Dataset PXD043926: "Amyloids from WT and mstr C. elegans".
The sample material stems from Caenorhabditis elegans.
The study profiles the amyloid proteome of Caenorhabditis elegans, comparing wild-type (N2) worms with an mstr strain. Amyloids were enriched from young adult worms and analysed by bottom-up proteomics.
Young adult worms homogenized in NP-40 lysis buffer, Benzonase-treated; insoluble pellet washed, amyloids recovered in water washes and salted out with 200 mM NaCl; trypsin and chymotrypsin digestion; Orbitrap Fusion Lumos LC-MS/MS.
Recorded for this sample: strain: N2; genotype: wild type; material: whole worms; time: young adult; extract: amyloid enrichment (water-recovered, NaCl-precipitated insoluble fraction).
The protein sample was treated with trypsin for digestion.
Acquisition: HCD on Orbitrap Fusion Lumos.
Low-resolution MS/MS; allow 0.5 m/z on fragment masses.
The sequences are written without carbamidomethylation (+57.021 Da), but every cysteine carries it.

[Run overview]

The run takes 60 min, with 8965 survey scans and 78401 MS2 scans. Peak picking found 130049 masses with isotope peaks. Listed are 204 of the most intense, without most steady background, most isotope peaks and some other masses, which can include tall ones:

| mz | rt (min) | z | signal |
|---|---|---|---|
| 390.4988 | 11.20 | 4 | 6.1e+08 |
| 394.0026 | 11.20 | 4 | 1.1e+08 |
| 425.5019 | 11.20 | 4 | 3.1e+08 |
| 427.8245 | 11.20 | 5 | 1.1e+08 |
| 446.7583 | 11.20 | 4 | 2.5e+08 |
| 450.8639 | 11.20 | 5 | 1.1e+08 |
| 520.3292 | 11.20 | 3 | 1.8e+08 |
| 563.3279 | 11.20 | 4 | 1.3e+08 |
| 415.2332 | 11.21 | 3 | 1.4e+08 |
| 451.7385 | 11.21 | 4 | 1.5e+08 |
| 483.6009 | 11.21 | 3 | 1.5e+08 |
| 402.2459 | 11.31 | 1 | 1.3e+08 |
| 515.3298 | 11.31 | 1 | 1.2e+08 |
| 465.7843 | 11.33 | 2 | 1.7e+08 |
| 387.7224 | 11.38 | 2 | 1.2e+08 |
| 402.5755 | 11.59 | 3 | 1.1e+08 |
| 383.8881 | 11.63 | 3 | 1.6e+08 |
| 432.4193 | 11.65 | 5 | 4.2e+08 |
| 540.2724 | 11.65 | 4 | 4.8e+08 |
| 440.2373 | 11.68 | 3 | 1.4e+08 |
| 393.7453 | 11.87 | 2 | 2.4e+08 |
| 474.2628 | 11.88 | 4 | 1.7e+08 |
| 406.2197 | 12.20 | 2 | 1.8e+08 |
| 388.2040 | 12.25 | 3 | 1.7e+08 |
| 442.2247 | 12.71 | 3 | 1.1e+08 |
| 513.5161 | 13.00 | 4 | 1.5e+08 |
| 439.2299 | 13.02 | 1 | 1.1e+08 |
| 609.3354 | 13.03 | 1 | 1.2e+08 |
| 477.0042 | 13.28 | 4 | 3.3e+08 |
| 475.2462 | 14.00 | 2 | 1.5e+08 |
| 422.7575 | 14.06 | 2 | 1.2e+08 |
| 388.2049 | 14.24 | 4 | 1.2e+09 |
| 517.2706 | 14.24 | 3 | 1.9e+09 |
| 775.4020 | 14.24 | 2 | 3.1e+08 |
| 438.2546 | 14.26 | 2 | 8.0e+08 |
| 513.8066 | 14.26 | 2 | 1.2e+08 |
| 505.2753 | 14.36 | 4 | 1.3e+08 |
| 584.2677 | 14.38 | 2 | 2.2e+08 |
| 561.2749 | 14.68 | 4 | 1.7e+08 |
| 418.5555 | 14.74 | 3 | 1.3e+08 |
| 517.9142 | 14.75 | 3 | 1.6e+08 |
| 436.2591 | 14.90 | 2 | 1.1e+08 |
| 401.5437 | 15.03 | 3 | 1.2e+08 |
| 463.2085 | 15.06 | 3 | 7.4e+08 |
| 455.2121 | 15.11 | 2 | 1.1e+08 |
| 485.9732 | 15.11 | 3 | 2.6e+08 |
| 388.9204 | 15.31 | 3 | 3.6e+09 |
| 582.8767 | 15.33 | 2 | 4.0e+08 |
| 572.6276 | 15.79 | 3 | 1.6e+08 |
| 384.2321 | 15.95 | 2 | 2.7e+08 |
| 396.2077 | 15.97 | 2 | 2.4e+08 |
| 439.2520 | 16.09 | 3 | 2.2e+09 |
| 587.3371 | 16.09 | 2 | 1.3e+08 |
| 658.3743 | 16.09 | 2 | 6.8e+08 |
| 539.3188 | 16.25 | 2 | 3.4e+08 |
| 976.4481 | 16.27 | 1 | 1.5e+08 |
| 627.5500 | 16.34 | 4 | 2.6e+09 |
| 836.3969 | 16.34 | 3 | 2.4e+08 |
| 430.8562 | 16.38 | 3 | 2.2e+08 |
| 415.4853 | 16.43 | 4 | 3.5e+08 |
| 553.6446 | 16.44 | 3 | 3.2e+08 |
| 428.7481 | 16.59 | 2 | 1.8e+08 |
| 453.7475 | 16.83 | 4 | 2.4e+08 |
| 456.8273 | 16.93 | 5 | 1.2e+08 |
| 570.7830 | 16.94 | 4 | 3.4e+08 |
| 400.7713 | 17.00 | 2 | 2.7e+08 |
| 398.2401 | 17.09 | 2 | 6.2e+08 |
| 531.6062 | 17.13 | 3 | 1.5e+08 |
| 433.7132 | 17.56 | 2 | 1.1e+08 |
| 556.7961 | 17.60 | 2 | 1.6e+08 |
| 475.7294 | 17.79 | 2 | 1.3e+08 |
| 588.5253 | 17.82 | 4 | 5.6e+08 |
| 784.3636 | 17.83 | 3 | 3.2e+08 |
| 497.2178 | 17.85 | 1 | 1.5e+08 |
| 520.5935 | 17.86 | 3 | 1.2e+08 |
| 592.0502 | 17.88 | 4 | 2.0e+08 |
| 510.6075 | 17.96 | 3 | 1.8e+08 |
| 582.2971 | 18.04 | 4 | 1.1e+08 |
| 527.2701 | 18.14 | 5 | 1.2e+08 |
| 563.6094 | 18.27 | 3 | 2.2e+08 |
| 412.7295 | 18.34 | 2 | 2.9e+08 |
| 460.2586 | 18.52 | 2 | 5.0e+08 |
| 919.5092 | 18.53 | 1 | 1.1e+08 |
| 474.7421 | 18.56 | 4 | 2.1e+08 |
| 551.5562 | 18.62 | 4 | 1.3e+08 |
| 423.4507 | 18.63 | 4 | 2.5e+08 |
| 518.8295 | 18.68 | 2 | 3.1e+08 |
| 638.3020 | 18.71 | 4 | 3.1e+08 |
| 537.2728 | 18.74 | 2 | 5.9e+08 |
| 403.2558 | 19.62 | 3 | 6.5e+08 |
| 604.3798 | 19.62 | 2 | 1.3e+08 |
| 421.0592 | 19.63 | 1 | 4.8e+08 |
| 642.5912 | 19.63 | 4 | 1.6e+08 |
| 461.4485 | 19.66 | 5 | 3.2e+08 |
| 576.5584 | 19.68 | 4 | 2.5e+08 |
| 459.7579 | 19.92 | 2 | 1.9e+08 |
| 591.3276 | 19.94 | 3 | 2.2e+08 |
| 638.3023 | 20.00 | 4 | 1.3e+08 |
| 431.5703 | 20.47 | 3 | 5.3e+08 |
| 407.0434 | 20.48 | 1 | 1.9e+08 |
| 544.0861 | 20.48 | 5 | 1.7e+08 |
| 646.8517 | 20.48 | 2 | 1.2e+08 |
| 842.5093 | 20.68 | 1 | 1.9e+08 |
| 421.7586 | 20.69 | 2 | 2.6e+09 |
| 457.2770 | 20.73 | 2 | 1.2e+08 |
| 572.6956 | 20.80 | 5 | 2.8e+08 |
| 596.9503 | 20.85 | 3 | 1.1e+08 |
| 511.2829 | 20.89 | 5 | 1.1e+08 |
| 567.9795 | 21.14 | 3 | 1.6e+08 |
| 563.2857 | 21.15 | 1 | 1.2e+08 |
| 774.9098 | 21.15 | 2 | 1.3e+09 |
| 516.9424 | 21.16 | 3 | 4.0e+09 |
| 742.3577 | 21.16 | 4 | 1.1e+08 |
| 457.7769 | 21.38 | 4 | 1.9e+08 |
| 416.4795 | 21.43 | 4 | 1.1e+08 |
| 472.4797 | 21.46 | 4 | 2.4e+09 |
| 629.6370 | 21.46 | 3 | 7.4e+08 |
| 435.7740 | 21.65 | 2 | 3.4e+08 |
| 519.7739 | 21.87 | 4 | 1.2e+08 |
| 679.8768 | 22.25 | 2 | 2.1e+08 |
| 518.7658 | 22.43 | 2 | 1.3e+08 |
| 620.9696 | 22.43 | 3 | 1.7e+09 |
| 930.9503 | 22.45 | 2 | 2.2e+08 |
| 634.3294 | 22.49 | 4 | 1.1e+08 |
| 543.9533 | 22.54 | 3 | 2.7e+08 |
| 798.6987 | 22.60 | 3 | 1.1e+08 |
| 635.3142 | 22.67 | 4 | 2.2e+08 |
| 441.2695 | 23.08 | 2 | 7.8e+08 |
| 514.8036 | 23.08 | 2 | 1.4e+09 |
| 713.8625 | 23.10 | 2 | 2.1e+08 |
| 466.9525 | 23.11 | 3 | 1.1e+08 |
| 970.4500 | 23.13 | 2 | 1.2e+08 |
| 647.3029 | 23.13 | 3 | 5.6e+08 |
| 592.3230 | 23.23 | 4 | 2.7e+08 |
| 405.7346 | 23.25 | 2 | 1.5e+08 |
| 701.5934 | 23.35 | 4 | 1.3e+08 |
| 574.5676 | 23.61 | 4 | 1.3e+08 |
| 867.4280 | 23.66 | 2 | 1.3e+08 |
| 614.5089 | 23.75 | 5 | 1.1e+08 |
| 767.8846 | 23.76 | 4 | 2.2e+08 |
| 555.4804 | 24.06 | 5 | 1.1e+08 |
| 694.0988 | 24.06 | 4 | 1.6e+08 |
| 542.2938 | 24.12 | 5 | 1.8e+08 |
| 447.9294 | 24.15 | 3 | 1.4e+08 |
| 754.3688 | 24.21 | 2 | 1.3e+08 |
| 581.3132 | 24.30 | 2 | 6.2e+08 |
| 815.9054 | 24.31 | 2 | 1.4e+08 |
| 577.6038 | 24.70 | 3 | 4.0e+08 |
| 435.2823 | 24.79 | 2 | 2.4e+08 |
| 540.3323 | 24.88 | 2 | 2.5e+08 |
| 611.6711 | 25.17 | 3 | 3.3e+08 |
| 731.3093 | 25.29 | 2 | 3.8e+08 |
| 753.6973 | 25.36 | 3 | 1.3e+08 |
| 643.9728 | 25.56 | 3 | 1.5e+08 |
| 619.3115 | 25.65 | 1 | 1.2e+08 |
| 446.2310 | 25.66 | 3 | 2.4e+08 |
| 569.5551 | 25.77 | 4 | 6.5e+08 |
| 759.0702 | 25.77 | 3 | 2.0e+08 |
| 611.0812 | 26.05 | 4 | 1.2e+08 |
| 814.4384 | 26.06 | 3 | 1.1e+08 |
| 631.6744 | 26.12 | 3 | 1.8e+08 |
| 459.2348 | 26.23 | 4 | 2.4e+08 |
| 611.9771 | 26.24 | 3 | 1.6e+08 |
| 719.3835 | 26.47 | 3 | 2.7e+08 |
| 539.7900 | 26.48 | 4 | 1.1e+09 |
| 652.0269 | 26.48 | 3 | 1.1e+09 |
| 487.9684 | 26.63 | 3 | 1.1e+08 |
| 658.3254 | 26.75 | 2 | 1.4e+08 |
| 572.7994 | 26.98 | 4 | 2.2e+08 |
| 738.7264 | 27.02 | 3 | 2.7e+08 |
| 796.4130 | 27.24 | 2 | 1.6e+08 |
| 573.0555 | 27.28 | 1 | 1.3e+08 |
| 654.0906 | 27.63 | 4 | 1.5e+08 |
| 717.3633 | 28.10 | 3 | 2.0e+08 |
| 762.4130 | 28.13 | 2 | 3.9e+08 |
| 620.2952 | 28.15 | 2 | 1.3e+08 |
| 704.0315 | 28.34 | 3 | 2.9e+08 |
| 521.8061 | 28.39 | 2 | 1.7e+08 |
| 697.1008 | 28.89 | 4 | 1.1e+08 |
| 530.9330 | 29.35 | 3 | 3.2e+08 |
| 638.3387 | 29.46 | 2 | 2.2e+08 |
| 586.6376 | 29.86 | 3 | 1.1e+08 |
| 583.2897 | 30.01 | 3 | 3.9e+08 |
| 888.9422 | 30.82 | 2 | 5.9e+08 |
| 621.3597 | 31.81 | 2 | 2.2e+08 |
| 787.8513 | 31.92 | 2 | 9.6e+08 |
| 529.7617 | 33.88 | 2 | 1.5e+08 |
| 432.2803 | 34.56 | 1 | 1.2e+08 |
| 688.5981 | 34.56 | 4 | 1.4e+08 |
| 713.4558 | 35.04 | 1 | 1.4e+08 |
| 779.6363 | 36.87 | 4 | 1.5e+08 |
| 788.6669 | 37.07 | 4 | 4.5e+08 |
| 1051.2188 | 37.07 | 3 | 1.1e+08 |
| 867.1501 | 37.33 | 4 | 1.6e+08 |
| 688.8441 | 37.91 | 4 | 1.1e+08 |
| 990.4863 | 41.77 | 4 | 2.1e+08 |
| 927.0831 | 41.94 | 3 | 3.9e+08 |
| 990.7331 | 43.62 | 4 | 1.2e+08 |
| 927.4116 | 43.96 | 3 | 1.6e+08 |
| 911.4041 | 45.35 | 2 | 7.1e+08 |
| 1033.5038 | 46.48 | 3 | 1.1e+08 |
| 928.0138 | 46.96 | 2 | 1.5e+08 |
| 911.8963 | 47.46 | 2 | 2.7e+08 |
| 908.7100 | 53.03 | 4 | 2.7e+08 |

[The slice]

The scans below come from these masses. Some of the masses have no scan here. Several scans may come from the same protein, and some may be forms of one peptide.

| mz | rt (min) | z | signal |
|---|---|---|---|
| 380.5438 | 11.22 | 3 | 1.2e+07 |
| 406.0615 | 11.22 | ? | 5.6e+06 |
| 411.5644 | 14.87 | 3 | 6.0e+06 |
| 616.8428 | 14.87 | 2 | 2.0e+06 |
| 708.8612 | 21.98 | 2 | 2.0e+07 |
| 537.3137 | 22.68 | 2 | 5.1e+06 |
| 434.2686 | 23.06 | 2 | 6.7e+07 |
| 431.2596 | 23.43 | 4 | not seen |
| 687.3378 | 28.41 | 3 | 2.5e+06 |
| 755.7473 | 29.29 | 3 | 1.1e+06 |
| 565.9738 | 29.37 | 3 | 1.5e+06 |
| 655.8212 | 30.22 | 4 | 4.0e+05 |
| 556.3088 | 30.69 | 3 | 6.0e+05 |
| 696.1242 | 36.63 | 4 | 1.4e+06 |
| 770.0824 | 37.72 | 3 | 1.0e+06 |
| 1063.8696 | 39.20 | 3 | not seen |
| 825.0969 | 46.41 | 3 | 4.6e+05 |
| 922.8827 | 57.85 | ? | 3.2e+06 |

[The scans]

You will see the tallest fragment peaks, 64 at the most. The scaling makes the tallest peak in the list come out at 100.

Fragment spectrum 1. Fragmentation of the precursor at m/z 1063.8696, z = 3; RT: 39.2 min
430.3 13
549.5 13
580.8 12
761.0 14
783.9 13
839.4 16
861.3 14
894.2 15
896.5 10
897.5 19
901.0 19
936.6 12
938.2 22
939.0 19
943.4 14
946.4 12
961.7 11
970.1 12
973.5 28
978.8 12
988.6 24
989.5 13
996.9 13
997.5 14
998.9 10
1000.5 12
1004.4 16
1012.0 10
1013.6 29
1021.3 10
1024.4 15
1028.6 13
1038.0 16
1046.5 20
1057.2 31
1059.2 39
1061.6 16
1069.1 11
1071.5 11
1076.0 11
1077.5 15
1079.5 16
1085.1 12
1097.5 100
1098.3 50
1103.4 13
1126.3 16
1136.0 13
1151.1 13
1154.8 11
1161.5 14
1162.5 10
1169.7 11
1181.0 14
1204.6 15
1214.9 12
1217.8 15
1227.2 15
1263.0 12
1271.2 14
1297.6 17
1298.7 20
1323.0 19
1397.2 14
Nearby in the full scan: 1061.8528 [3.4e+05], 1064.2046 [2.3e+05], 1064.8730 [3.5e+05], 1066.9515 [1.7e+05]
Hits: {"MKETAEAFLGTTVKDAVVTVPAYFNDSQR picked at isotope +1": "highly likely, 90%"}
From: Heat shock protein hsp-1 (hsp-1, P09446)
Annotation:
430.3 13 unassigned
549.5 13 unassigned
580.8 12 unassigned
761.0 14 unassigned
783.9 13 y14^2
839.4 16 unassigned
861.3 14 unassigned
894.2 15 unassigned
896.5 10 unassigned
897.5 19 unassigned
901.0 19 unassigned
936.6 12 unassigned
938.2 22 unassigned
939.0 19 unassigned
943.4 14 unassigned
946.4 12 unassigned
961.7 11 unassigned
970.1 12 unassigned
973.5 28 unassigned
978.8 12 unassigned
988.6 24 unassigned
989.5 13 unassigned
996.9 13 unassigned
997.5 14 unassigned
998.9 10 unassigned
1000.5 12 y8
1004.4 16 unassigned
1012.0 10 unassigned
1013.6 29 unassigned
1021.3 10 b9
1024.4 15 unassigned
1028.6 13 unassigned
1038.0 16 unassigned
1046.5 20 b20^2
1057.2 31 unassigned
1059.2 39 unassigned
1061.6 16 b10-NH3
1069.1 11 unassigned
1071.5 11 unassigned
1076.0 11 unassigned
1077.5 15 unassigned
1079.5 16 y9-H2O
1085.1 12 unassigned
1097.5 100 y9
1098.3 50 y9 iso1
1103.4 13 unassigned
1126.3 16 unassigned
1136.0 13 unassigned
1151.1 13 unassigned
1154.8 11 unassigned
1161.5 14 b11-H2O
1162.5 10 b11-H2O iso1
1169.7 11 unassigned
1181.0 14 unassigned
1204.6 15 unassigned
1214.9 12 y22^2
1217.8 15 unassigned
1227.2 15 unassigned
1263.0 12 unassigned
1271.2 14 unassigned
1297.6 17 y11
1298.7 20 unassigned
1323.0 19 unassigned
1397.2 14 unassigned

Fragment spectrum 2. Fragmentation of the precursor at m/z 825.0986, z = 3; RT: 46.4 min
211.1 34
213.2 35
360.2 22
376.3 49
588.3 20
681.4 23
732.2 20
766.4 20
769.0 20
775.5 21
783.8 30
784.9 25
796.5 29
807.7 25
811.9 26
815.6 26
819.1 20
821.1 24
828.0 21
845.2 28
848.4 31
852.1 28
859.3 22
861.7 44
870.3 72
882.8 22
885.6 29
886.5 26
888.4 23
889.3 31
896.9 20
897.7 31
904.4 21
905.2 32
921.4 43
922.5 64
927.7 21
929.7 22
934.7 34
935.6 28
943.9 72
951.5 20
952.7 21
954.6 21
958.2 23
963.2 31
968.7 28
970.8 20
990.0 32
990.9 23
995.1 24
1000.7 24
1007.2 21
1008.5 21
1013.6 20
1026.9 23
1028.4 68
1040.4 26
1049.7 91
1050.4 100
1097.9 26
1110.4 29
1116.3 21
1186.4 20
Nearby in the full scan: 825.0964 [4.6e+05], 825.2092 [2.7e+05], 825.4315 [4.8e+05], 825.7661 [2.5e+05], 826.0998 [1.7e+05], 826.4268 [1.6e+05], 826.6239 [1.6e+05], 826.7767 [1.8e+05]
Hits: no peptide assigned

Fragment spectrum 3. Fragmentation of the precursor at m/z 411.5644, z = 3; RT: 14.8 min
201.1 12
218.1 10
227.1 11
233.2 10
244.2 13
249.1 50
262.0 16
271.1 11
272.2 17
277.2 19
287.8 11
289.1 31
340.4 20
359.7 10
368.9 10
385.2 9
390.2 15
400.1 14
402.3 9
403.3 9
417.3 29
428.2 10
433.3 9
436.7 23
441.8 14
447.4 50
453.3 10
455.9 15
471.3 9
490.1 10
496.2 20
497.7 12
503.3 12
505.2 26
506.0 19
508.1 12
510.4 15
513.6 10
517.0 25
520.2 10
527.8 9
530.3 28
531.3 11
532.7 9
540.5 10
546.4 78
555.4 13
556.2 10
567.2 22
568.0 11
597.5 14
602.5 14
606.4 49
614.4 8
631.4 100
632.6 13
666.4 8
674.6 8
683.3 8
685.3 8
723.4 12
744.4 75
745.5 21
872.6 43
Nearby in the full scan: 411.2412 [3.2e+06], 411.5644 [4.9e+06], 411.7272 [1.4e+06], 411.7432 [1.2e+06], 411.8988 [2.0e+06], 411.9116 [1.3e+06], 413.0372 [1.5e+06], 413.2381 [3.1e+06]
Hits: {"VTCKLTIQNR": "almost certain, 99%"}
From: Large ribosomal subunit protein uL11 (rpl-12, P61866)
Annotation:
201.1 12 b2
218.1 10 unassigned
227.1 11 unassigned
233.2 10 unassigned
244.2 13 unassigned
249.1 50 unassigned
262.0 16 unassigned
271.1 11 unassigned
272.2 17 unassigned
277.2 19 unassigned
287.8 11 unassigned
289.1 31 y2
340.4 20 unassigned
359.7 10 unassigned
368.9 10 unassigned
385.2 9 unassigned
390.2 15 unassigned
400.1 14 unassigned
402.3 9 unassigned
403.3 9 unassigned
417.3 29 y3
428.2 10 unassigned
433.3 9 unassigned
436.7 23 y7^2
441.8 14 unassigned
447.4 50 unassigned
453.3 10 unassigned
455.9 15 unassigned
471.3 9 b4-H2O
490.1 10 unassigned
496.2 20 unassigned
497.7 12 unassigned
503.3 12 unassigned
505.2 26 unassigned
506.0 19 unassigned
508.1 12 unassigned
510.4 15 unassigned
513.6 10 unassigned
517.0 25 y8^2
520.2 10 unassigned
527.8 9 unassigned
530.3 28 y4
531.3 11 y4 iso1
532.7 9 unassigned
540.5 10 unassigned
546.4 78 unassigned
555.4 13 unassigned
556.2 10 unassigned
567.2 22 unassigned
568.0 11 unassigned
597.5 14 unassigned
602.5 14 b5
606.4 49 unassigned
614.4 8 unassigned
631.4 100 y5
632.6 13 unassigned
666.4 8 unassigned
674.6 8 unassigned
683.3 8 unassigned
685.3 8 unassigned
723.4 12 unassigned
744.4 75 y6
745.5 21 y6 iso1
872.6 43 y7

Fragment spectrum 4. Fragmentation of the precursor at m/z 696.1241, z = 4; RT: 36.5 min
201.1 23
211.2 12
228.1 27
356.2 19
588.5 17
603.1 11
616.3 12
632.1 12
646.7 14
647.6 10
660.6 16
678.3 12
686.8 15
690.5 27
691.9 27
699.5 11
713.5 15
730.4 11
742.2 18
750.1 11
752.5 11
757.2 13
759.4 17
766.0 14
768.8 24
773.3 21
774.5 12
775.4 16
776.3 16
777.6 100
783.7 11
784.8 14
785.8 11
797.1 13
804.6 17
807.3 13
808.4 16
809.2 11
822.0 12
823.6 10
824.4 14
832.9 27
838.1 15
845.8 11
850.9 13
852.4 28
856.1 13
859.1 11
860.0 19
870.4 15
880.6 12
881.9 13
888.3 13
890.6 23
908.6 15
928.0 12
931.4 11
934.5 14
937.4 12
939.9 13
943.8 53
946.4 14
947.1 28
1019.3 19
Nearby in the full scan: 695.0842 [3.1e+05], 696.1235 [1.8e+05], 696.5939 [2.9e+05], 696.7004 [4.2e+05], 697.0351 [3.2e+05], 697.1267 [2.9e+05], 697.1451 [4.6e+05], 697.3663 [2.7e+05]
Hits: {"VQVEYKGENKIFTPEEISSMVLLK": "highly likely, 90%"}
From: Heat shock protein hsp-1 (hsp-1, P09446)
Annotation:
201.1 23 unassigned
211.2 12 b2-NH3
228.1 27 b2
356.2 19 unassigned
588.5 17 b10^2 or b15^3
603.1 11 unassigned
616.3 12 unassigned
632.1 12 unassigned
646.7 14 unassigned
647.6 10 unassigned
660.6 16 unassigned
678.3 12 unassigned
686.8 15 unassigned
690.5 27 y6
691.9 27 p-H2O^4
699.5 11 unassigned
713.5 15 unassigned
730.4 11 b6-NH3
742.2 18 unassigned
750.1 11 unassigned
752.5 11 unassigned
757.2 13 unassigned
759.4 17 unassigned
766.0 14 unassigned
768.8 24 unassigned
773.3 21 unassigned
774.5 12 unassigned
775.4 16 unassigned
776.3 16 unassigned
777.6 100 y7
783.7 11 unassigned
784.8 14 unassigned
785.8 11 unassigned
797.1 13 unassigned
804.6 17 b7
807.3 13 unassigned
808.4 16 unassigned
809.2 11 unassigned
822.0 12 unassigned
823.6 10 unassigned
824.4 14 unassigned
832.9 27 unassigned
838.1 15 unassigned
845.8 11 unassigned
850.9 13 unassigned
852.4 28 unassigned
856.1 13 unassigned
859.1 11 unassigned
860.0 19 unassigned
870.4 15 unassigned
880.6 12 unassigned
881.9 13 b15^2
888.3 13 unassigned
890.6 23 y8
908.6 15 unassigned
928.0 12 unassigned
931.4 11 unassigned
934.5 14 unassigned
937.4 12 unassigned
939.9 13 unassigned
943.8 53 unassigned
946.4 14 unassigned
947.1 28 unassigned
1019.3 19 unassigned

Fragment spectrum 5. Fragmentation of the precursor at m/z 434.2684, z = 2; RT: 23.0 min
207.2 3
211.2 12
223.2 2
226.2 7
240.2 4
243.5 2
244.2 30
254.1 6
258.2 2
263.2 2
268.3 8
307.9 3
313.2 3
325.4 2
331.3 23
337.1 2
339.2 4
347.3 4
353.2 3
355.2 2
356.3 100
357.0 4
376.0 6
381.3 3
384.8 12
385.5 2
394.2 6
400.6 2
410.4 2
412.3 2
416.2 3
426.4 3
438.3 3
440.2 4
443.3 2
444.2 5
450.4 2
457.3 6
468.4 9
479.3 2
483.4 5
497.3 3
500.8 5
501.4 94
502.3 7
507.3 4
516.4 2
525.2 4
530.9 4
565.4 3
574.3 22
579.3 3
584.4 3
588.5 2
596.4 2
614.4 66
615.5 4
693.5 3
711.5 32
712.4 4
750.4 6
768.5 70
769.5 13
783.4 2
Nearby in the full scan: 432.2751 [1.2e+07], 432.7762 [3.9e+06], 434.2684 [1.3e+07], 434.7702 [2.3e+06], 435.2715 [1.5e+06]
Hits: {"VGPLGLSPK": "almost certain, 99%"}
From: Large ribosomal subunit protein uL11 (rpl-12, P61866)
Annotation:
207.2 3 unassigned
211.2 12 unassigned
223.2 2 unassigned
226.2 7 unassigned
240.2 4 unassigned
243.5 2 unassigned
244.2 30 y2
254.1 6 b3
258.2 2 unassigned
263.2 2 unassigned
268.3 8 unassigned
307.9 3 unassigned
313.2 3 y3-H2O
325.4 2 unassigned
331.3 23 y3
337.1 2 unassigned
339.2 4 a4
347.3 4 unassigned
353.2 3 unassigned
355.2 2 unassigned
356.3 100 y7^2
357.0 4 unassigned
376.0 6 unassigned
381.3 3 unassigned
384.8 12 y8^2
385.5 2 unassigned
394.2 6 unassigned
400.6 2 unassigned
410.4 2 unassigned
412.3 2 unassigned
416.2 3 unassigned
426.4 3 unassigned
438.3 3 unassigned
440.2 4 unassigned
443.3 2 unassigned
444.2 5 y4
450.4 2 unassigned
457.3 6 unassigned
468.4 9 unassigned
479.3 2 unassigned
483.4 5 y5-H2O
497.3 3 unassigned
500.8 5 unassigned
501.4 94 y5
502.3 7 y5 iso1
507.3 4 unassigned
516.4 2 unassigned
525.2 4 unassigned
530.9 4 unassigned
565.4 3 unassigned
574.3 22 unassigned
579.3 3 unassigned
584.4 3 unassigned
588.5 2 unassigned
596.4 2 unassigned
614.4 66 y6
615.5 4 y6 iso1
693.5 3 unassigned
711.5 32 y7
712.4 4 y7 iso1
750.4 6 unassigned
768.5 70 y8
769.5 13 y8 iso1
783.4 2 unassigned

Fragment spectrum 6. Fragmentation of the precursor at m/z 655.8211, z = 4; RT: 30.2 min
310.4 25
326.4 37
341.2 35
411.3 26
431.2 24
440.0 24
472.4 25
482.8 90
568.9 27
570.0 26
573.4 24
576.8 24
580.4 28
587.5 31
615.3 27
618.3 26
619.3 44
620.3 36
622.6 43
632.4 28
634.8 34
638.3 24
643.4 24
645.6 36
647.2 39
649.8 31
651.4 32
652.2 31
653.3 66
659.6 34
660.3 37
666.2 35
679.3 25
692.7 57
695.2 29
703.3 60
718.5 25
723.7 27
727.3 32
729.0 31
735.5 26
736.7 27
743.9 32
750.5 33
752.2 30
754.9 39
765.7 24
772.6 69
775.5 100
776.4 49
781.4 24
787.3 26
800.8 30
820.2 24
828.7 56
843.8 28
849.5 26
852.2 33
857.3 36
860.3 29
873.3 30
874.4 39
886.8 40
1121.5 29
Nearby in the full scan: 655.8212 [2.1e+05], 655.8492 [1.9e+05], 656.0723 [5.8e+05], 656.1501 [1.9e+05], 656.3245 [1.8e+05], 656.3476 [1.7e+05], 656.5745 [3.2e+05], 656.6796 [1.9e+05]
Hits: {"[+42.0106]-SKHNAVGIDLGTTYSCVGVFMHGK": "almost certain, 98%"}
From: Heat shock protein hsp-1 (hsp-1, P09446)
Annotation:
310.4 25 y5^2
326.4 37 unassigned
341.2 35 y3
411.3 26 unassigned
431.2 24 unassigned
440.0 24 unassigned
472.4 25 y4
482.8 90 b9^2
568.9 27 unassigned
570.0 26 unassigned
573.4 24 unassigned
576.8 24 unassigned
580.4 28 b5
587.5 31 unassigned
615.3 27 unassigned
618.3 26 b12^2
619.3 44 y5
620.3 36 unassigned
622.6 43 unassigned
632.4 28 unassigned
634.8 34 unassigned
638.3 24 unassigned
643.4 24 unassigned
645.6 36 unassigned
647.2 39 unassigned
649.8 31 unassigned
651.4 32 p-H2O^4
652.2 31 unassigned
653.3 66 unassigned
659.6 34 unassigned
660.3 37 unassigned
666.2 35 unassigned
679.3 25 b6
692.7 57 unassigned
695.2 29 unassigned
703.3 60 unassigned
718.5 25 y6
723.7 27 unassigned
727.3 32 unassigned
729.0 31 unassigned
735.5 26 unassigned
736.7 27 unassigned
743.9 32 y13^2
750.5 33 b14^2
752.2 30 unassigned
754.9 39 unassigned
765.7 24 unassigned
772.6 69 y14^2
775.5 100 y7
776.4 49 y7 iso1
781.4 24 unassigned
787.3 26 unassigned
800.8 30 unassigned
820.2 24 unassigned
828.7 56 y15^2
843.8 28 unassigned
849.5 26 b8
852.2 33 unassigned
857.3 36 unassigned
860.3 29 unassigned
873.3 30 unassigned
874.4 39 y8
886.8 40 y16^2
1121.5 29 y10

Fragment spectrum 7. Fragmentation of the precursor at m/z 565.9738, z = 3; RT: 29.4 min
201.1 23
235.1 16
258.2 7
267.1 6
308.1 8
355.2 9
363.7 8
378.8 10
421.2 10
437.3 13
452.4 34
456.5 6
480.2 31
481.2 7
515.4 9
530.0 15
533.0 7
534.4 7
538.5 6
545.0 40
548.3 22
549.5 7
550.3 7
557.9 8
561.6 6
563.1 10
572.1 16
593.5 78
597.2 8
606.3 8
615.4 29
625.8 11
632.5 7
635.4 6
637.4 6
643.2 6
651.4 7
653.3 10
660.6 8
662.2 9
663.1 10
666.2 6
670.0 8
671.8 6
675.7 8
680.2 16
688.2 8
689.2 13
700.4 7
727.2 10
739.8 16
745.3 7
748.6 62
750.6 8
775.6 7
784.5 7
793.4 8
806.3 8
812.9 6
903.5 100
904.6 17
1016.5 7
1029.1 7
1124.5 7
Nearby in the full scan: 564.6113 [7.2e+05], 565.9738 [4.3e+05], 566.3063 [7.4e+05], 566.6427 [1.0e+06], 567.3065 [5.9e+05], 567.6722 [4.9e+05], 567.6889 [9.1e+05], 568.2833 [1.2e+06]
Hits: {"SIGDIGHLPPNKISFT": "almost certain, 99%"}
From: Serine/threonine-protein phosphatase Pgam5, mitochondrial (pgam-5, Q09422)
Annotation:
201.1 23 b2
235.1 16 unassigned
258.2 7 b3
267.1 6 y2
308.1 8 unassigned
355.2 9 b4-H2O or y6^2
363.7 8 unassigned
378.8 10 unassigned
421.2 10 unassigned
437.3 13 unassigned
452.4 34 y8^2
456.5 6 unassigned
480.2 31 y13^3
481.2 7 unassigned
515.4 9 a6
530.0 15 unassigned
533.0 7 unassigned
534.4 7 unassigned
538.5 6 unassigned
545.0 40 unassigned
548.3 22 unassigned
549.5 7 unassigned
550.3 7 unassigned
557.9 8 unassigned
561.6 6 unassigned
563.1 10 unassigned
572.1 16 unassigned
593.5 78 unassigned
597.2 8 unassigned
606.3 8 y11^2 or b12-H2O^2
615.4 29 b12^2
625.8 11 unassigned
632.5 7 unassigned
635.4 6 unassigned
637.4 6 unassigned
643.2 6 unassigned
651.4 7 unassigned
653.3 10 unassigned
660.6 8 unassigned
662.2 9 y12^2 or b7-H2O
663.1 10 unassigned
666.2 6 unassigned
670.0 8 unassigned
671.8 6 b13^2
675.7 8 unassigned
680.2 16 b7
688.2 8 unassigned
689.2 13 unassigned
700.4 7 unassigned
727.2 10 unassigned
739.8 16 unassigned
745.3 7 unassigned
748.6 62 y14^2
750.6 8 unassigned
775.6 7 unassigned
784.5 7 unassigned
793.4 8 b8
806.3 8 y7
812.9 6 unassigned
903.5 100 y8
904.6 17 y8 iso1
1016.5 7 y9
1029.1 7 unassigned
1124.5 7 unassigned

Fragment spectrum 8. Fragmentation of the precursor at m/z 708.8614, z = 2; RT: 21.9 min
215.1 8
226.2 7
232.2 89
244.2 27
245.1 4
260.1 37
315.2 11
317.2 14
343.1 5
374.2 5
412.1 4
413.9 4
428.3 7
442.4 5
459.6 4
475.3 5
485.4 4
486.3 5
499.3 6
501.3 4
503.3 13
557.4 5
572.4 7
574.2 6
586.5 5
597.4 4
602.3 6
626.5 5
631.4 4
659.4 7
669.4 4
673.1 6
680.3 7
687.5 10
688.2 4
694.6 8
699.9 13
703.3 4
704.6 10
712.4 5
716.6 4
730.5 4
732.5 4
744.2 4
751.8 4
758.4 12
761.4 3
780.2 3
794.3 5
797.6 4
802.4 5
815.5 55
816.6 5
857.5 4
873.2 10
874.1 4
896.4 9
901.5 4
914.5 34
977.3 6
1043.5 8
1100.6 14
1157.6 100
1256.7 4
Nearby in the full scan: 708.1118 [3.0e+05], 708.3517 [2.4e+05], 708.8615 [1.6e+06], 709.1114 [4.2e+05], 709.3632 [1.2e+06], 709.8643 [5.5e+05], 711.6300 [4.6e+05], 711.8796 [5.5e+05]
Hits: {"CVGGEVGATSALAPK": "almost certain, 99%"}
From: Large ribosomal subunit protein uL11 (rpl-12, P61866)
Annotation:
215.1 8 unassigned
226.2 7 y2-H2O
232.2 89 a2
244.2 27 y2
245.1 4 unassigned
260.1 37 b2
315.2 11 y3
317.2 14 b3
343.1 5 unassigned
374.2 5 b4
412.1 4 unassigned
413.9 4 unassigned
428.3 7 y4
442.4 5 unassigned
459.6 4 unassigned
475.3 5 a5
485.4 4 unassigned
486.3 5 unassigned
499.3 6 y5
501.3 4 unassigned
503.3 13 b5
557.4 5 unassigned
572.4 7 unassigned
574.2 6 a6
586.5 5 y6
597.4 4 unassigned
602.3 6 b6
626.5 5 unassigned
631.4 4 unassigned
659.4 7 b7
669.4 4 y7-H2O
673.1 6 unassigned
680.3 7 unassigned
687.5 10 y7
688.2 4 unassigned
694.6 8 unassigned
699.9 13 p-H2O^2
703.3 4 unassigned
704.6 10 unassigned
712.4 5 b8-H2O
716.6 4 unassigned
730.5 4 unassigned
732.5 4 unassigned
744.2 4 unassigned
751.8 4 unassigned
758.4 12 y8
761.4 3 unassigned
780.2 3 unassigned
794.3 5 unassigned
797.6 4 unassigned
802.4 5 unassigned
815.5 55 y9
816.6 5 y9 iso1
857.5 4 unassigned
873.2 10 unassigned
874.1 4 unassigned
896.4 9 y10-H2O
901.5 4 unassigned
914.5 34 y10
977.3 6 unassigned
1043.5 8 y11
1100.6 14 y12
1157.6 100 y13
1256.7 4 y14

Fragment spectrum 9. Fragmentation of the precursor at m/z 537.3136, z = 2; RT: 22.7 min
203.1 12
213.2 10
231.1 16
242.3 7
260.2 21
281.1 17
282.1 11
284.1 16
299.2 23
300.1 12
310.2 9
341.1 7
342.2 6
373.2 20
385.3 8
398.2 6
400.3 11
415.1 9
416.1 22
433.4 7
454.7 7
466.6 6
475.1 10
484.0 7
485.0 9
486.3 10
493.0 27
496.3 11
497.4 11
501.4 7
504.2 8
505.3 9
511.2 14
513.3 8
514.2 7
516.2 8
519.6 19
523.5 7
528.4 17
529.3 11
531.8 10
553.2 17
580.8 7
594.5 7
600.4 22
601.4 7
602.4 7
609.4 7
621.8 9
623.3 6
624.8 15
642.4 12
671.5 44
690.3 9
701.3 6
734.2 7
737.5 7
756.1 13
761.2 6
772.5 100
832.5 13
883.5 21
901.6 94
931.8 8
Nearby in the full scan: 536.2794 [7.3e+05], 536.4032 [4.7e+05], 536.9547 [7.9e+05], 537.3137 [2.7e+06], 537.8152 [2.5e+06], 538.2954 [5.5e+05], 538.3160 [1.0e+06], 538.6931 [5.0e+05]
Hits: {"ATETANIILK": "almost certain, 99%"}
From: Serine/threonine-protein phosphatase Pgam5, mitochondrial (pgam-5, Q09422)
Annotation:
203.1 12 unassigned
213.2 10 unassigned
231.1 16 unassigned
242.3 7 unassigned
260.2 21 y2
281.1 17 unassigned
282.1 11 unassigned
284.1 16 b3-H2O
299.2 23 unassigned
300.1 12 unassigned
310.2 9 unassigned
341.1 7 unassigned
342.2 6 unassigned
373.2 20 y3
385.3 8 b4-H2O
398.2 6 unassigned
400.3 11 unassigned
415.1 9 unassigned
416.1 22 unassigned
433.4 7 unassigned
454.7 7 unassigned
466.6 6 unassigned
475.1 10 unassigned
484.0 7 unassigned
485.0 9 unassigned
486.3 10 y4
493.0 27 unassigned
496.3 11 unassigned
497.4 11 unassigned
501.4 7 unassigned
504.2 8 unassigned
505.3 9 unassigned
511.2 14 unassigned
513.3 8 unassigned
514.2 7 unassigned
516.2 8 unassigned
519.6 19 unassigned
523.5 7 unassigned
528.4 17 p-H2O^2
529.3 11 unassigned
531.8 10 unassigned
553.2 17 unassigned
580.8 7 unassigned
594.5 7 unassigned
600.4 22 y5
601.4 7 y5 iso1
602.4 7 unassigned
609.4 7 unassigned
621.8 9 unassigned
623.3 6 unassigned
624.8 15 unassigned
642.4 12 unassigned
671.5 44 y6
690.3 9 unassigned
701.3 6 b7
734.2 7 unassigned
737.5 7 unassigned
756.1 13 unassigned
761.2 6 unassigned
772.5 100 y7
832.5 13 unassigned
883.5 21 unassigned
901.6 94 y8
931.8 8 unassigned

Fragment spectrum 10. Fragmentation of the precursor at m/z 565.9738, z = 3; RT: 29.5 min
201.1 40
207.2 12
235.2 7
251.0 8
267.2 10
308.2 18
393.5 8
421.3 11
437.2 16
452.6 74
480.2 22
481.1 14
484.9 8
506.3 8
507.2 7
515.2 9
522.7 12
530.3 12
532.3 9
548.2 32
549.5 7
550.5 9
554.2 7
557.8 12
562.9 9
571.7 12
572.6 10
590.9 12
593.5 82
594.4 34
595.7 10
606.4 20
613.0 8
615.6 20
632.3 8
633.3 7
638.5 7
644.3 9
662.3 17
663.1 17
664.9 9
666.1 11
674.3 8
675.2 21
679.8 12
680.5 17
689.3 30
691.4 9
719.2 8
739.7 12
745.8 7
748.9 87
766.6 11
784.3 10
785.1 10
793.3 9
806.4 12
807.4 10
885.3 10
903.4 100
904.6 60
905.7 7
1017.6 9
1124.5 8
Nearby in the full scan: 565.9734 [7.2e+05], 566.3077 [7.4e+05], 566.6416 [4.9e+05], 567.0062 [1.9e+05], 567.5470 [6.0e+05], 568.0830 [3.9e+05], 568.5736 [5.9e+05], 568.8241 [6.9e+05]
The same precursor as scan 7 and at about the same time. The peaks in common include that scan's b2, b8, b12^2, y2, y7, y8 and y8^2.
Hits: {"SIGDIGHLPPNKISFT": "almost certain, 99%"}
From: Serine/threonine-protein phosphatase Pgam5, mitochondrial (pgam-5, Q09422)
Annotation:
201.1 40 b2
207.2 12 unassigned
235.2 7 unassigned
251.0 8 unassigned
267.2 10 y2
308.2 18 unassigned
393.5 8 unassigned
421.3 11 unassigned
437.2 16 unassigned
452.6 74 y8^2
480.2 22 unassigned
481.1 14 unassigned
484.9 8 unassigned
506.3 8 unassigned
507.2 7 unassigned
515.2 9 a6
522.7 12 unassigned
530.3 12 unassigned
532.3 9 unassigned
548.2 32 unassigned
549.5 7 unassigned
550.5 9 unassigned
554.2 7 unassigned
557.8 12 unassigned
562.9 9 unassigned
571.7 12 unassigned
572.6 10 unassigned
590.9 12 unassigned
593.5 82 unassigned
594.4 34 unassigned
595.7 10 unassigned
606.4 20 unassigned
613.0 8 unassigned
615.6 20 b12^2
632.3 8 unassigned
633.3 7 unassigned
638.5 7 unassigned
644.3 9 unassigned
662.3 17 y12^2 or b7-H2O
663.1 17 unassigned
664.9 9 unassigned
666.1 11 unassigned
674.3 8 unassigned
675.2 21 unassigned
679.8 12 unassigned
680.5 17 unassigned
689.3 30 unassigned
691.4 9 y6-H2O
719.2 8 unassigned
739.7 12 unassigned
745.8 7 unassigned
748.9 87 unassigned
766.6 11 unassigned
784.3 10 unassigned
785.1 10 unassigned
793.3 9 b8
806.4 12 y7
807.4 10 unassigned
885.3 10 unassigned
903.4 100 y8
904.6 60 y8 iso1
905.7 7 unassigned
1017.6 9 unassigned
1124.5 8 unassigned

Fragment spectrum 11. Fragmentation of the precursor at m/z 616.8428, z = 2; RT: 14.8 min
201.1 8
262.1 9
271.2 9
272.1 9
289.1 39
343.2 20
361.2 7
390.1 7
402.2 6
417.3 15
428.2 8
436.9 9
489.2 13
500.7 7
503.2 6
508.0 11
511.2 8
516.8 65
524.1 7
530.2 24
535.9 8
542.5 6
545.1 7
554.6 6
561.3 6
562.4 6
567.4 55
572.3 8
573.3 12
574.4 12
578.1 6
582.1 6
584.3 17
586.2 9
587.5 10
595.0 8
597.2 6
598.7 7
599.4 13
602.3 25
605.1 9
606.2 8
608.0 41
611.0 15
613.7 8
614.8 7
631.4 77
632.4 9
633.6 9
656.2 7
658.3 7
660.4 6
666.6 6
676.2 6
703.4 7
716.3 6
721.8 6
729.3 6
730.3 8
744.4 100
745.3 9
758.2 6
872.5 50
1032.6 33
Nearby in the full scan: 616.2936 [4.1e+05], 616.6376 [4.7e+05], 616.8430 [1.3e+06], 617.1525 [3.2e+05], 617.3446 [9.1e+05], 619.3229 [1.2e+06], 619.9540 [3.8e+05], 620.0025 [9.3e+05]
The same neutral mass as scan 3, at another charge and at about the same time. Shared peaks include scan 3's y2, y3, y4, y5, y6, y7, y7^2 and y8^2.
Hits: {"VTCKLTIQNR": "almost certain, 99%"}
From: Large ribosomal subunit protein uL11 (rpl-12, P61866)
Annotation:
201.1 8 b2
262.1 9 unassigned
271.2 9 y2-H2O
272.1 9 y2-NH3
289.1 39 y2
343.2 20 b3-H2O
361.2 7 b3
390.1 7 unassigned
402.2 6 unassigned
417.3 15 y3
428.2 8 unassigned
436.9 9 y7^2
489.2 13 b4
500.7 7 unassigned
503.2 6 unassigned
508.0 11 y8-H2O^2
511.2 8 unassigned
516.8 65 y8^2
524.1 7 unassigned
530.2 24 y4
535.9 8 unassigned
542.5 6 unassigned
545.1 7 unassigned
554.6 6 unassigned
561.3 6 unassigned
562.4 6 unassigned
567.4 55 y9^2
572.3 8 unassigned
573.3 12 unassigned
574.4 12 unassigned
578.1 6 unassigned
582.1 6 unassigned
584.3 17 b5-H2O
586.2 9 unassigned
587.5 10 unassigned
595.0 8 unassigned
597.2 6 unassigned
598.7 7 unassigned
599.4 13 unassigned
602.3 25 b5
605.1 9 unassigned
606.2 8 unassigned
608.0 41 p-H2O^2
611.0 15 unassigned
613.7 8 unassigned
614.8 7 unassigned
631.4 77 y5
632.4 9 y5 iso1
633.6 9 unassigned
656.2 7 unassigned
658.3 7 unassigned
660.4 6 unassigned
666.6 6 unassigned
676.2 6 unassigned
703.4 7 b6
716.3 6 unassigned
721.8 6 unassigned
729.3 6 unassigned
730.3 8 unassigned
744.4 100 y6
745.3 9 y6 iso1
758.2 6 unassigned
872.5 50 y7
1032.6 33 y8

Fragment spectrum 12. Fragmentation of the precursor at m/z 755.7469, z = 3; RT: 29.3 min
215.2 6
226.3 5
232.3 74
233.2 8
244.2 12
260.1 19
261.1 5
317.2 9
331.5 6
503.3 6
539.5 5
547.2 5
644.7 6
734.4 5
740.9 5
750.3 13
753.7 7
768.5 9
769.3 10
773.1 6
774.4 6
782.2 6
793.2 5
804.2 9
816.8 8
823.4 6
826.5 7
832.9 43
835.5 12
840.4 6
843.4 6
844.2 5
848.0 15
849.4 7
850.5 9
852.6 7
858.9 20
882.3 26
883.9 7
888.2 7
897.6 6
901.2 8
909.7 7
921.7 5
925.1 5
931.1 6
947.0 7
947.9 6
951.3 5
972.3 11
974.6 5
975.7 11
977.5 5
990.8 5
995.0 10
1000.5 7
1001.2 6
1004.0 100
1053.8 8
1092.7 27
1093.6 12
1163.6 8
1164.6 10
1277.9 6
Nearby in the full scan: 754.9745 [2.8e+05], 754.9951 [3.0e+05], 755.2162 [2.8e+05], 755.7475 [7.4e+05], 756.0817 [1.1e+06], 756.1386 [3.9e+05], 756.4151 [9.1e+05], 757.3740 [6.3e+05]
Against scan 8, the neutral mass is about 848.51 Da heavier. The peaks in common include scan 8's b2, b3, b5 and y2.
Hits: {"CVGGEVGATSALAPKVGPLGLSPK": "almost certain, 99%"}
From: Large ribosomal subunit protein uL11 (rpl-12, P61866)
Annotation:
215.2 6 unassigned
226.3 5 y2-H2O
232.3 74 a2
233.2 8 unassigned
244.2 12 y2
260.1 19 b2
261.1 5 unassigned
317.2 9 b3
331.5 6 unassigned
503.3 6 b5
539.5 5 unassigned
547.2 5 unassigned
644.7 6 unassigned
734.4 5 unassigned
740.9 5 unassigned
750.3 13 unassigned
753.7 7 unassigned
768.5 9 y8 or y16^2
769.3 10 unassigned
773.1 6 unassigned
774.4 6 unassigned
782.2 6 unassigned
793.2 5 unassigned
804.2 9 y17^2
816.8 8 unassigned
823.4 6 unassigned
826.5 7 b18^2
832.9 43 y18^2
835.5 12 unassigned
840.4 6 unassigned
843.4 6 unassigned
844.2 5 unassigned
848.0 15 unassigned
849.4 7 unassigned
850.5 9 y9-NH3
852.6 7 unassigned
858.9 20 unassigned
882.3 26 y19^2
883.9 7 unassigned
888.2 7 unassigned
897.6 6 unassigned
901.2 8 unassigned
909.7 7 unassigned
921.7 5 unassigned
925.1 5 unassigned
931.1 6 unassigned
947.0 7 unassigned
947.9 6 unassigned
951.3 5 unassigned
972.3 11 unassigned
974.6 5 unassigned
975.7 11 unassigned
977.5 5 unassigned
990.8 5 unassigned
995.0 10 unassigned
1000.5 7 unassigned
1001.2 6 unassigned
1004.0 100 y22^2
1053.8 8 unassigned
1092.7 27 y11
1093.6 12 y11 iso1
1163.6 8 unassigned
1164.6 10 unassigned
1277.9 6 unassigned

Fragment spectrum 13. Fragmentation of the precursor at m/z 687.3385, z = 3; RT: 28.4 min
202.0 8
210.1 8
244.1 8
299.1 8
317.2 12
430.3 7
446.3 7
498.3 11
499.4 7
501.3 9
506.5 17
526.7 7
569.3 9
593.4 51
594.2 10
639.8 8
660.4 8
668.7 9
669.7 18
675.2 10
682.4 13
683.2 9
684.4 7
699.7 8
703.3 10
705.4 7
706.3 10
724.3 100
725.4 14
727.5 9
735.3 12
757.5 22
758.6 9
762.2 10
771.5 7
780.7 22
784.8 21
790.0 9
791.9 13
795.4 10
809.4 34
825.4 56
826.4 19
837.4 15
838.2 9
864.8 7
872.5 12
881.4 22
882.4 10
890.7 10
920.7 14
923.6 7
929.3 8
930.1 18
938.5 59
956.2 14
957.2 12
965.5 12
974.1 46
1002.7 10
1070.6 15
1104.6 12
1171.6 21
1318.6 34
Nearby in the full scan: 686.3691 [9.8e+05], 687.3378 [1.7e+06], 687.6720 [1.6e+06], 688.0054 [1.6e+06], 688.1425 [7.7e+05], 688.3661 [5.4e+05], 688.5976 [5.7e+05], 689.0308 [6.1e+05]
Hits: {"LANSDIKFTNMTMSTMVR": "almost certain, 99%"}
From: Serine/threonine-protein phosphatase Pgam5, mitochondrial (pgam-5, Q09422)
Annotation:
202.0 8 unassigned
210.1 8 unassigned
244.1 8 unassigned
299.1 8 b3
317.2 12 unassigned
430.3 7 unassigned
446.3 7 unassigned
498.3 11 unassigned
499.4 7 unassigned
501.3 9 b5
506.5 17 y4
526.7 7 y9-H2O^2
569.3 9 unassigned
593.4 51 y5
594.2 10 y5 iso1
639.8 8 unassigned
660.4 8 unassigned
668.7 9 b12^2
669.7 18 unassigned
675.2 10 unassigned
682.4 13 unassigned
683.2 9 unassigned
684.4 7 unassigned
699.7 8 unassigned
703.3 10 unassigned
705.4 7 unassigned
706.3 10 y6-H2O
724.3 100 y6 or y12^2
725.4 14 unassigned
727.5 9 unassigned
735.3 12 unassigned
757.5 22 unassigned
758.6 9 unassigned
762.2 10 unassigned
771.5 7 y13-H2O^2
780.7 22 y13^2
784.8 21 unassigned
790.0 9 unassigned
791.9 13 unassigned
795.4 10 unassigned
809.4 34 unassigned
825.4 56 y7
826.4 19 y7 iso1
837.4 15 unassigned
838.2 9 unassigned
864.8 7 unassigned
872.5 12 b8-NH3 or y15-H2O^2
881.4 22 y15^2
882.4 10 unassigned
890.7 10 unassigned
920.7 14 unassigned
923.6 7 unassigned
929.3 8 unassigned
930.1 18 unassigned
938.5 59 y16^2
956.2 14 unassigned
957.2 12 unassigned
965.5 12 unassigned
974.1 46 y17^2
1002.7 10 unassigned
1070.6 15 y9
1104.6 12 b10
1171.6 21 y10
1318.6 34 y11

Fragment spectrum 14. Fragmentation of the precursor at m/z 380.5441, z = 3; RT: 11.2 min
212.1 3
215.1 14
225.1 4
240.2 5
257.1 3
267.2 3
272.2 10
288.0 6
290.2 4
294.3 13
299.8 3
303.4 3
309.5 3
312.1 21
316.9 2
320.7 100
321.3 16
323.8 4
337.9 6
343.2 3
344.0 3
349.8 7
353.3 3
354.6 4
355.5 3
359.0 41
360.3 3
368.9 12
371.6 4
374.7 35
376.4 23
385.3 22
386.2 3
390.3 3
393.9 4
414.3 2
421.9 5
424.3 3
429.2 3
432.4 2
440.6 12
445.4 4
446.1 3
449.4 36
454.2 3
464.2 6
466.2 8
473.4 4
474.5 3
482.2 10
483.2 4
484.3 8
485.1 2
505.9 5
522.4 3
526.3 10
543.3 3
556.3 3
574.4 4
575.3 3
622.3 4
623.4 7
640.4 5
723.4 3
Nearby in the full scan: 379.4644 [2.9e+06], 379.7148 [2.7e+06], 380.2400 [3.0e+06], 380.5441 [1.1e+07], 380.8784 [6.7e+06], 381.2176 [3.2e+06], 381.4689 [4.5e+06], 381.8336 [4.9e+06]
Hits: {"ELKEPPRDR": "almost certain, 99%"}
From: Large ribosomal subunit protein uL11 (rpl-12, P61866)
Annotation:
212.1 3 unassigned
215.1 14 a2
225.1 4 unassigned
240.2 5 unassigned
257.1 3 unassigned
267.2 3 unassigned
272.2 10 y4^2 or y2-H2O
288.0 6 unassigned
290.2 4 unassigned
294.3 13 unassigned
299.8 3 unassigned
303.4 3 unassigned
309.5 3 unassigned
312.1 21 unassigned
316.9 2 unassigned
320.7 100 y5^2
321.3 16 unassigned
323.8 4 unassigned
337.9 6 unassigned
343.2 3 unassigned
344.0 3 unassigned
349.8 7 unassigned
353.3 3 unassigned
354.6 4 unassigned
355.5 3 unassigned
359.0 41 unassigned
360.3 3 unassigned
368.9 12 unassigned
371.6 4 unassigned
374.7 35 p-H2O^3
376.4 23 y6-H2O^2
385.3 22 y6^2
386.2 3 unassigned
390.3 3 unassigned
393.9 4 unassigned
414.3 2 unassigned
421.9 5 unassigned
424.3 3 unassigned
429.2 3 unassigned
432.4 2 unassigned
440.6 12 unassigned
445.4 4 unassigned
446.1 3 unassigned
449.4 36 y7^2
454.2 3 unassigned
464.2 6 unassigned
466.2 8 unassigned
473.4 4 unassigned
474.5 3 unassigned
482.2 10 b4-H2O
483.2 4 b4-H2O iso1
484.3 8 unassigned
485.1 2 unassigned
505.9 5 unassigned
522.4 3 unassigned
526.3 10 y4-NH3
543.3 3 y4
556.3 3 unassigned
574.4 4 unassigned
575.3 3 unassigned
622.3 4 unassigned
623.4 7 unassigned
640.4 5 y5
723.4 3 unassigned

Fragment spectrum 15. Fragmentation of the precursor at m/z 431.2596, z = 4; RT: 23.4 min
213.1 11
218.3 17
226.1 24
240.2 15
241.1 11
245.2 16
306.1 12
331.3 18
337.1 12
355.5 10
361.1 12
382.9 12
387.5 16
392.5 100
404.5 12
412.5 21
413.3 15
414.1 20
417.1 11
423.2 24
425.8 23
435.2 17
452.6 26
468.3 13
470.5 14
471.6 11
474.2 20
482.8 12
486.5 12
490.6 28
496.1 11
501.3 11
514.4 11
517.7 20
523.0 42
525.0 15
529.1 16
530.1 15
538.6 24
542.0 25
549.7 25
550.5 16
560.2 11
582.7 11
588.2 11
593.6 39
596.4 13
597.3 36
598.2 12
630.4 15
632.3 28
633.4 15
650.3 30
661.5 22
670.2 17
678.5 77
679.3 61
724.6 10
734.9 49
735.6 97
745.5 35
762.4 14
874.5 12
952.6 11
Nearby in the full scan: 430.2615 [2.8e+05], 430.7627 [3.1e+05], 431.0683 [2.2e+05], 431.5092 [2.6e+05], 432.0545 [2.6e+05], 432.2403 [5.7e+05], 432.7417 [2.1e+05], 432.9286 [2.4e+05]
Hits: {"VGPLGLSPKKIGEDIAK": "almost certain, 99%"}
From: Large ribosomal subunit protein uL11 (rpl-12, P61866)
Annotation:
213.1 11 unassigned
218.3 17 y2
226.1 24 a3
240.2 15 unassigned
241.1 11 unassigned
245.2 16 unassigned
306.1 12 unassigned
331.3 18 y3
337.1 12 unassigned
355.5 10 unassigned
361.1 12 unassigned
382.9 12 unassigned
387.5 16 unassigned
392.5 100 unassigned
404.5 12 unassigned
412.5 21 unassigned
413.3 15 unassigned
414.1 20 unassigned
417.1 11 unassigned
423.2 24 unassigned
425.8 23 unassigned
435.2 17 unassigned
452.6 26 unassigned
468.3 13 unassigned
470.5 14 unassigned
471.6 11 unassigned
474.2 20 unassigned
482.8 12 unassigned
486.5 12 unassigned
490.6 28 unassigned
496.1 11 unassigned
501.3 11 y9^2
514.4 11 unassigned
517.7 20 unassigned
523.0 42 y15^3
525.0 15 unassigned
529.1 16 unassigned
530.1 15 unassigned
538.6 24 unassigned
542.0 25 unassigned
549.7 25 unassigned
550.5 16 unassigned
560.2 11 unassigned
582.7 11 unassigned
588.2 11 unassigned
593.6 39 y11^2
596.4 13 unassigned
597.3 36 unassigned
598.2 12 unassigned
630.4 15 unassigned
632.3 28 y6
633.4 15 y6 iso1
650.3 30 y12^2
661.5 22 unassigned
670.2 17 unassigned
678.5 77 y13^2
679.3 61 unassigned
724.6 10 unassigned
734.9 49 y14^2
735.6 97 unassigned
745.5 35 y7
762.4 14 unassigned
874.5 12 unassigned
952.6 11 unassigned

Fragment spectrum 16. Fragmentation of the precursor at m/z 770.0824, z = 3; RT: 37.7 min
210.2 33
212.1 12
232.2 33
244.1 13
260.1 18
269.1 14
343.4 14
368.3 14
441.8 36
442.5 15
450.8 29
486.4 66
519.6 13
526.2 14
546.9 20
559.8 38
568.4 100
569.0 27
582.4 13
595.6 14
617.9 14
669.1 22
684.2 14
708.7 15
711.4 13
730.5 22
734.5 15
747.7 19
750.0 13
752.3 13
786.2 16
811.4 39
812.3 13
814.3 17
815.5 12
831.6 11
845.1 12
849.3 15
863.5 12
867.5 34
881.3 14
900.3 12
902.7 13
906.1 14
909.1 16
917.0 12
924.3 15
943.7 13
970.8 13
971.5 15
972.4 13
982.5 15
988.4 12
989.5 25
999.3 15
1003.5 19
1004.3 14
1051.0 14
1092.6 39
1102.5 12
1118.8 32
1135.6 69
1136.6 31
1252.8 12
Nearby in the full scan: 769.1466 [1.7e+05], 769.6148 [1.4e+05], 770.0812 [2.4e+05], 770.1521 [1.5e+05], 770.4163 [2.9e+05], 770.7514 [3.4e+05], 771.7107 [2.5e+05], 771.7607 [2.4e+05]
Hits: {"CVGGEVGATSALAPK[+43.0058]VGPLGLSPK": "about even, 40%"}
From: Large ribosomal subunit protein uL11 (rpl-12, P61866), if the peptide is right
Annotation:
210.2 33 unassigned
212.1 12 unassigned
232.2 33 a2
244.1 13 y2
260.1 18 b2
269.1 14 unassigned
343.4 14 unassigned
368.3 14 unassigned
441.8 36 unassigned
442.5 15 unassigned
450.8 29 unassigned
486.4 66 unassigned
519.6 13 unassigned
526.2 14 unassigned
546.9 20 unassigned
559.8 38 unassigned
568.4 100 y11^2
569.0 27 unassigned
582.4 13 unassigned
595.6 14 unassigned
617.9 14 unassigned
669.1 22 unassigned
684.2 14 unassigned
708.7 15 unassigned
711.4 13 y7
730.5 22 b8 or y15-H2O^2
734.5 15 unassigned
747.7 19 unassigned
750.0 13 unassigned
752.3 13 unassigned
786.2 16 unassigned
811.4 39 unassigned
812.3 13 unassigned
814.3 17 unassigned
815.5 12 unassigned
831.6 11 unassigned
845.1 12 y18-H2O^2
849.3 15 unassigned
863.5 12 unassigned
867.5 34 y9
881.3 14 unassigned
900.3 12 b10-H2O
902.7 13 unassigned
906.1 14 unassigned
909.1 16 unassigned
917.0 12 unassigned
924.3 15 unassigned
943.7 13 unassigned
970.8 13 unassigned
971.5 15 unassigned
972.4 13 unassigned
982.5 15 unassigned
988.4 12 unassigned
989.5 25 b11
999.3 15 unassigned
1003.5 19 unassigned
1004.3 14 unassigned
1051.0 14 unassigned
1092.6 39 unassigned
1102.5 12 b12
1118.8 32 unassigned
1135.6 69 y11
1136.6 31 y11 iso1
1252.8 12 unassigned

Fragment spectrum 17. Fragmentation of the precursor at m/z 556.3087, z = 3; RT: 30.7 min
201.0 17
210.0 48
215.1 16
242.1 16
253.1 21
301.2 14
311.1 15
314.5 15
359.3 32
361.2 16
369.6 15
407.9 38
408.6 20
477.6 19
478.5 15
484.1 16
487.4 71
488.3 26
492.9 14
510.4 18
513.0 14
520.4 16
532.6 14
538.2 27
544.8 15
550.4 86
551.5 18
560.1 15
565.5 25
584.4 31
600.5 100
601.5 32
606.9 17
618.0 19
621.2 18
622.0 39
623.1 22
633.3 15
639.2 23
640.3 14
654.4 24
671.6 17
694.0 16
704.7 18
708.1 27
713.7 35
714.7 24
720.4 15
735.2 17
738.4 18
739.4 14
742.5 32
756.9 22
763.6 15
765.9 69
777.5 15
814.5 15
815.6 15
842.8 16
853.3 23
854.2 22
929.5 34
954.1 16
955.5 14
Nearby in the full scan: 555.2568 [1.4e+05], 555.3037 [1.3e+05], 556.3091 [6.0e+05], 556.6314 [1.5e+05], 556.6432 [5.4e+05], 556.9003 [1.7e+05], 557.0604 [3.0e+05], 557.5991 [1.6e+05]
Hits: {"HN[+0.9840]GDLTVDTIIKIAR": "almost certain, 98%"}
From: Large ribosomal subunit protein uL11 (rpl-12, P61866)
Annotation:
201.0 17 unassigned
210.0 48 unassigned
215.1 16 unassigned
242.1 16 unassigned
253.1 21 b2
301.2 14 unassigned
311.1 15 unassigned
314.5 15 unassigned
359.3 32 y3
361.2 16 unassigned
369.6 15 unassigned
407.9 38 y7^2
408.6 20 unassigned
477.6 19 unassigned
478.5 15 unassigned
484.1 16 unassigned
487.4 71 y4
488.3 26 y4 iso1
492.9 14 unassigned
510.4 18 unassigned
513.0 14 unassigned
520.4 16 unassigned
532.6 14 unassigned
538.2 27 b5
544.8 15 unassigned
550.4 86 p-H2O^3
551.5 18 unassigned
560.1 15 unassigned
565.5 25 y10^2
584.4 31 unassigned
600.5 100 y5
601.5 32 y5 iso1
606.9 17 unassigned
618.0 19 unassigned
621.2 18 unassigned
622.0 39 y11^2
623.1 22 unassigned
633.3 15 unassigned
639.2 23 b6
640.3 14 unassigned
654.4 24 unassigned
671.6 17 unassigned
694.0 16 unassigned
704.7 18 unassigned
708.1 27 y13^2
713.7 35 y6
714.7 24 unassigned
720.4 15 unassigned
735.2 17 unassigned
738.4 18 b7
739.4 14 unassigned
742.5 32 unassigned
756.9 22 unassigned
763.6 15 unassigned
765.9 69 y14^2
777.5 15 unassigned
814.5 15 y7
815.6 15 unassigned
842.8 16 unassigned
853.3 23 b8
854.2 22 unassigned
929.5 34 y8
954.1 16 unassigned
955.5 14 unassigned

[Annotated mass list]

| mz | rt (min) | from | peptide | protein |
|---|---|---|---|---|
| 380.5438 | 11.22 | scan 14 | ELKEPPRDR | rpl-12 |
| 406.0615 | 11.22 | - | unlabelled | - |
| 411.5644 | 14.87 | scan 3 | VTCKLTIQNR | rpl-12 |
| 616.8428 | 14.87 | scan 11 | VTCKLTIQNR | rpl-12 |
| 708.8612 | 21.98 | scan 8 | CVGGEVGATSALAPK | rpl-12 |
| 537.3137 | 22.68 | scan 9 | ATETANIILK | pgam-5 |
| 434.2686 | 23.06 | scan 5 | VGPLGLSPK | rpl-12 |
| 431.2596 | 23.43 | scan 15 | VGPLGLSPKKIGEDIAK | rpl-12 |
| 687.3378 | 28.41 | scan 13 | LANSDIKFTNMTMSTMVR | pgam-5 |
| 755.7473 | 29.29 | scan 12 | CVGGEVGATSALAPKVGPLGLSPK | rpl-12 |
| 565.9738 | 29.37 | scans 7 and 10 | SIGDIGHLPPNKISFT | pgam-5 |
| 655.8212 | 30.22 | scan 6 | [+42.0106]-SKHNAVGIDLGTTYSCVGVFMHGK | hsp-1 |
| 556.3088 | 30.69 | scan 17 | HN[+0.9840]GDLTVDTIIKIAR | rpl-12 |
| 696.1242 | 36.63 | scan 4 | VQVEYKGENKIFTPEEISSMVLLK | hsp-1 |
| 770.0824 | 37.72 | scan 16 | CVGGEVGATSALAPK[+43.0058]VGPLGLSPK (only a guess) | rpl-12, if the peptide is right |
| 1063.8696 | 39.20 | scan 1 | MKETAEAFLGTTVKDAVVTVPAYFNDSQR picked at isotope +1 | hsp-1 |
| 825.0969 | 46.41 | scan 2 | unlabelled | - |
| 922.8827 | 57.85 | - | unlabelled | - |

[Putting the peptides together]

- Scans 1, 4 and 6: 3 peptides of Heat shock protein hsp-1 (hsp-1, P09446). These scans cover residues 2-25 and 104-156 of its 640 residues.
- Scans 3, 5, 8, 11, 12, 14, 15 and 17: 7 peptides of Large ribosomal subunit protein uL11 (rpl-12, P61866). These scans cover residues 17-48, 58-67, 84-92 and 100-114 of its 165 residues. Scan 16 may belong here too.
- Scans 7, 9, 10 and 13: 3 peptides of Serine/threonine-protein phosphatase Pgam5, mitochondrial (pgam-5, Q09422). These scans cover residues 129-156 and 269-284 of its 284 residues.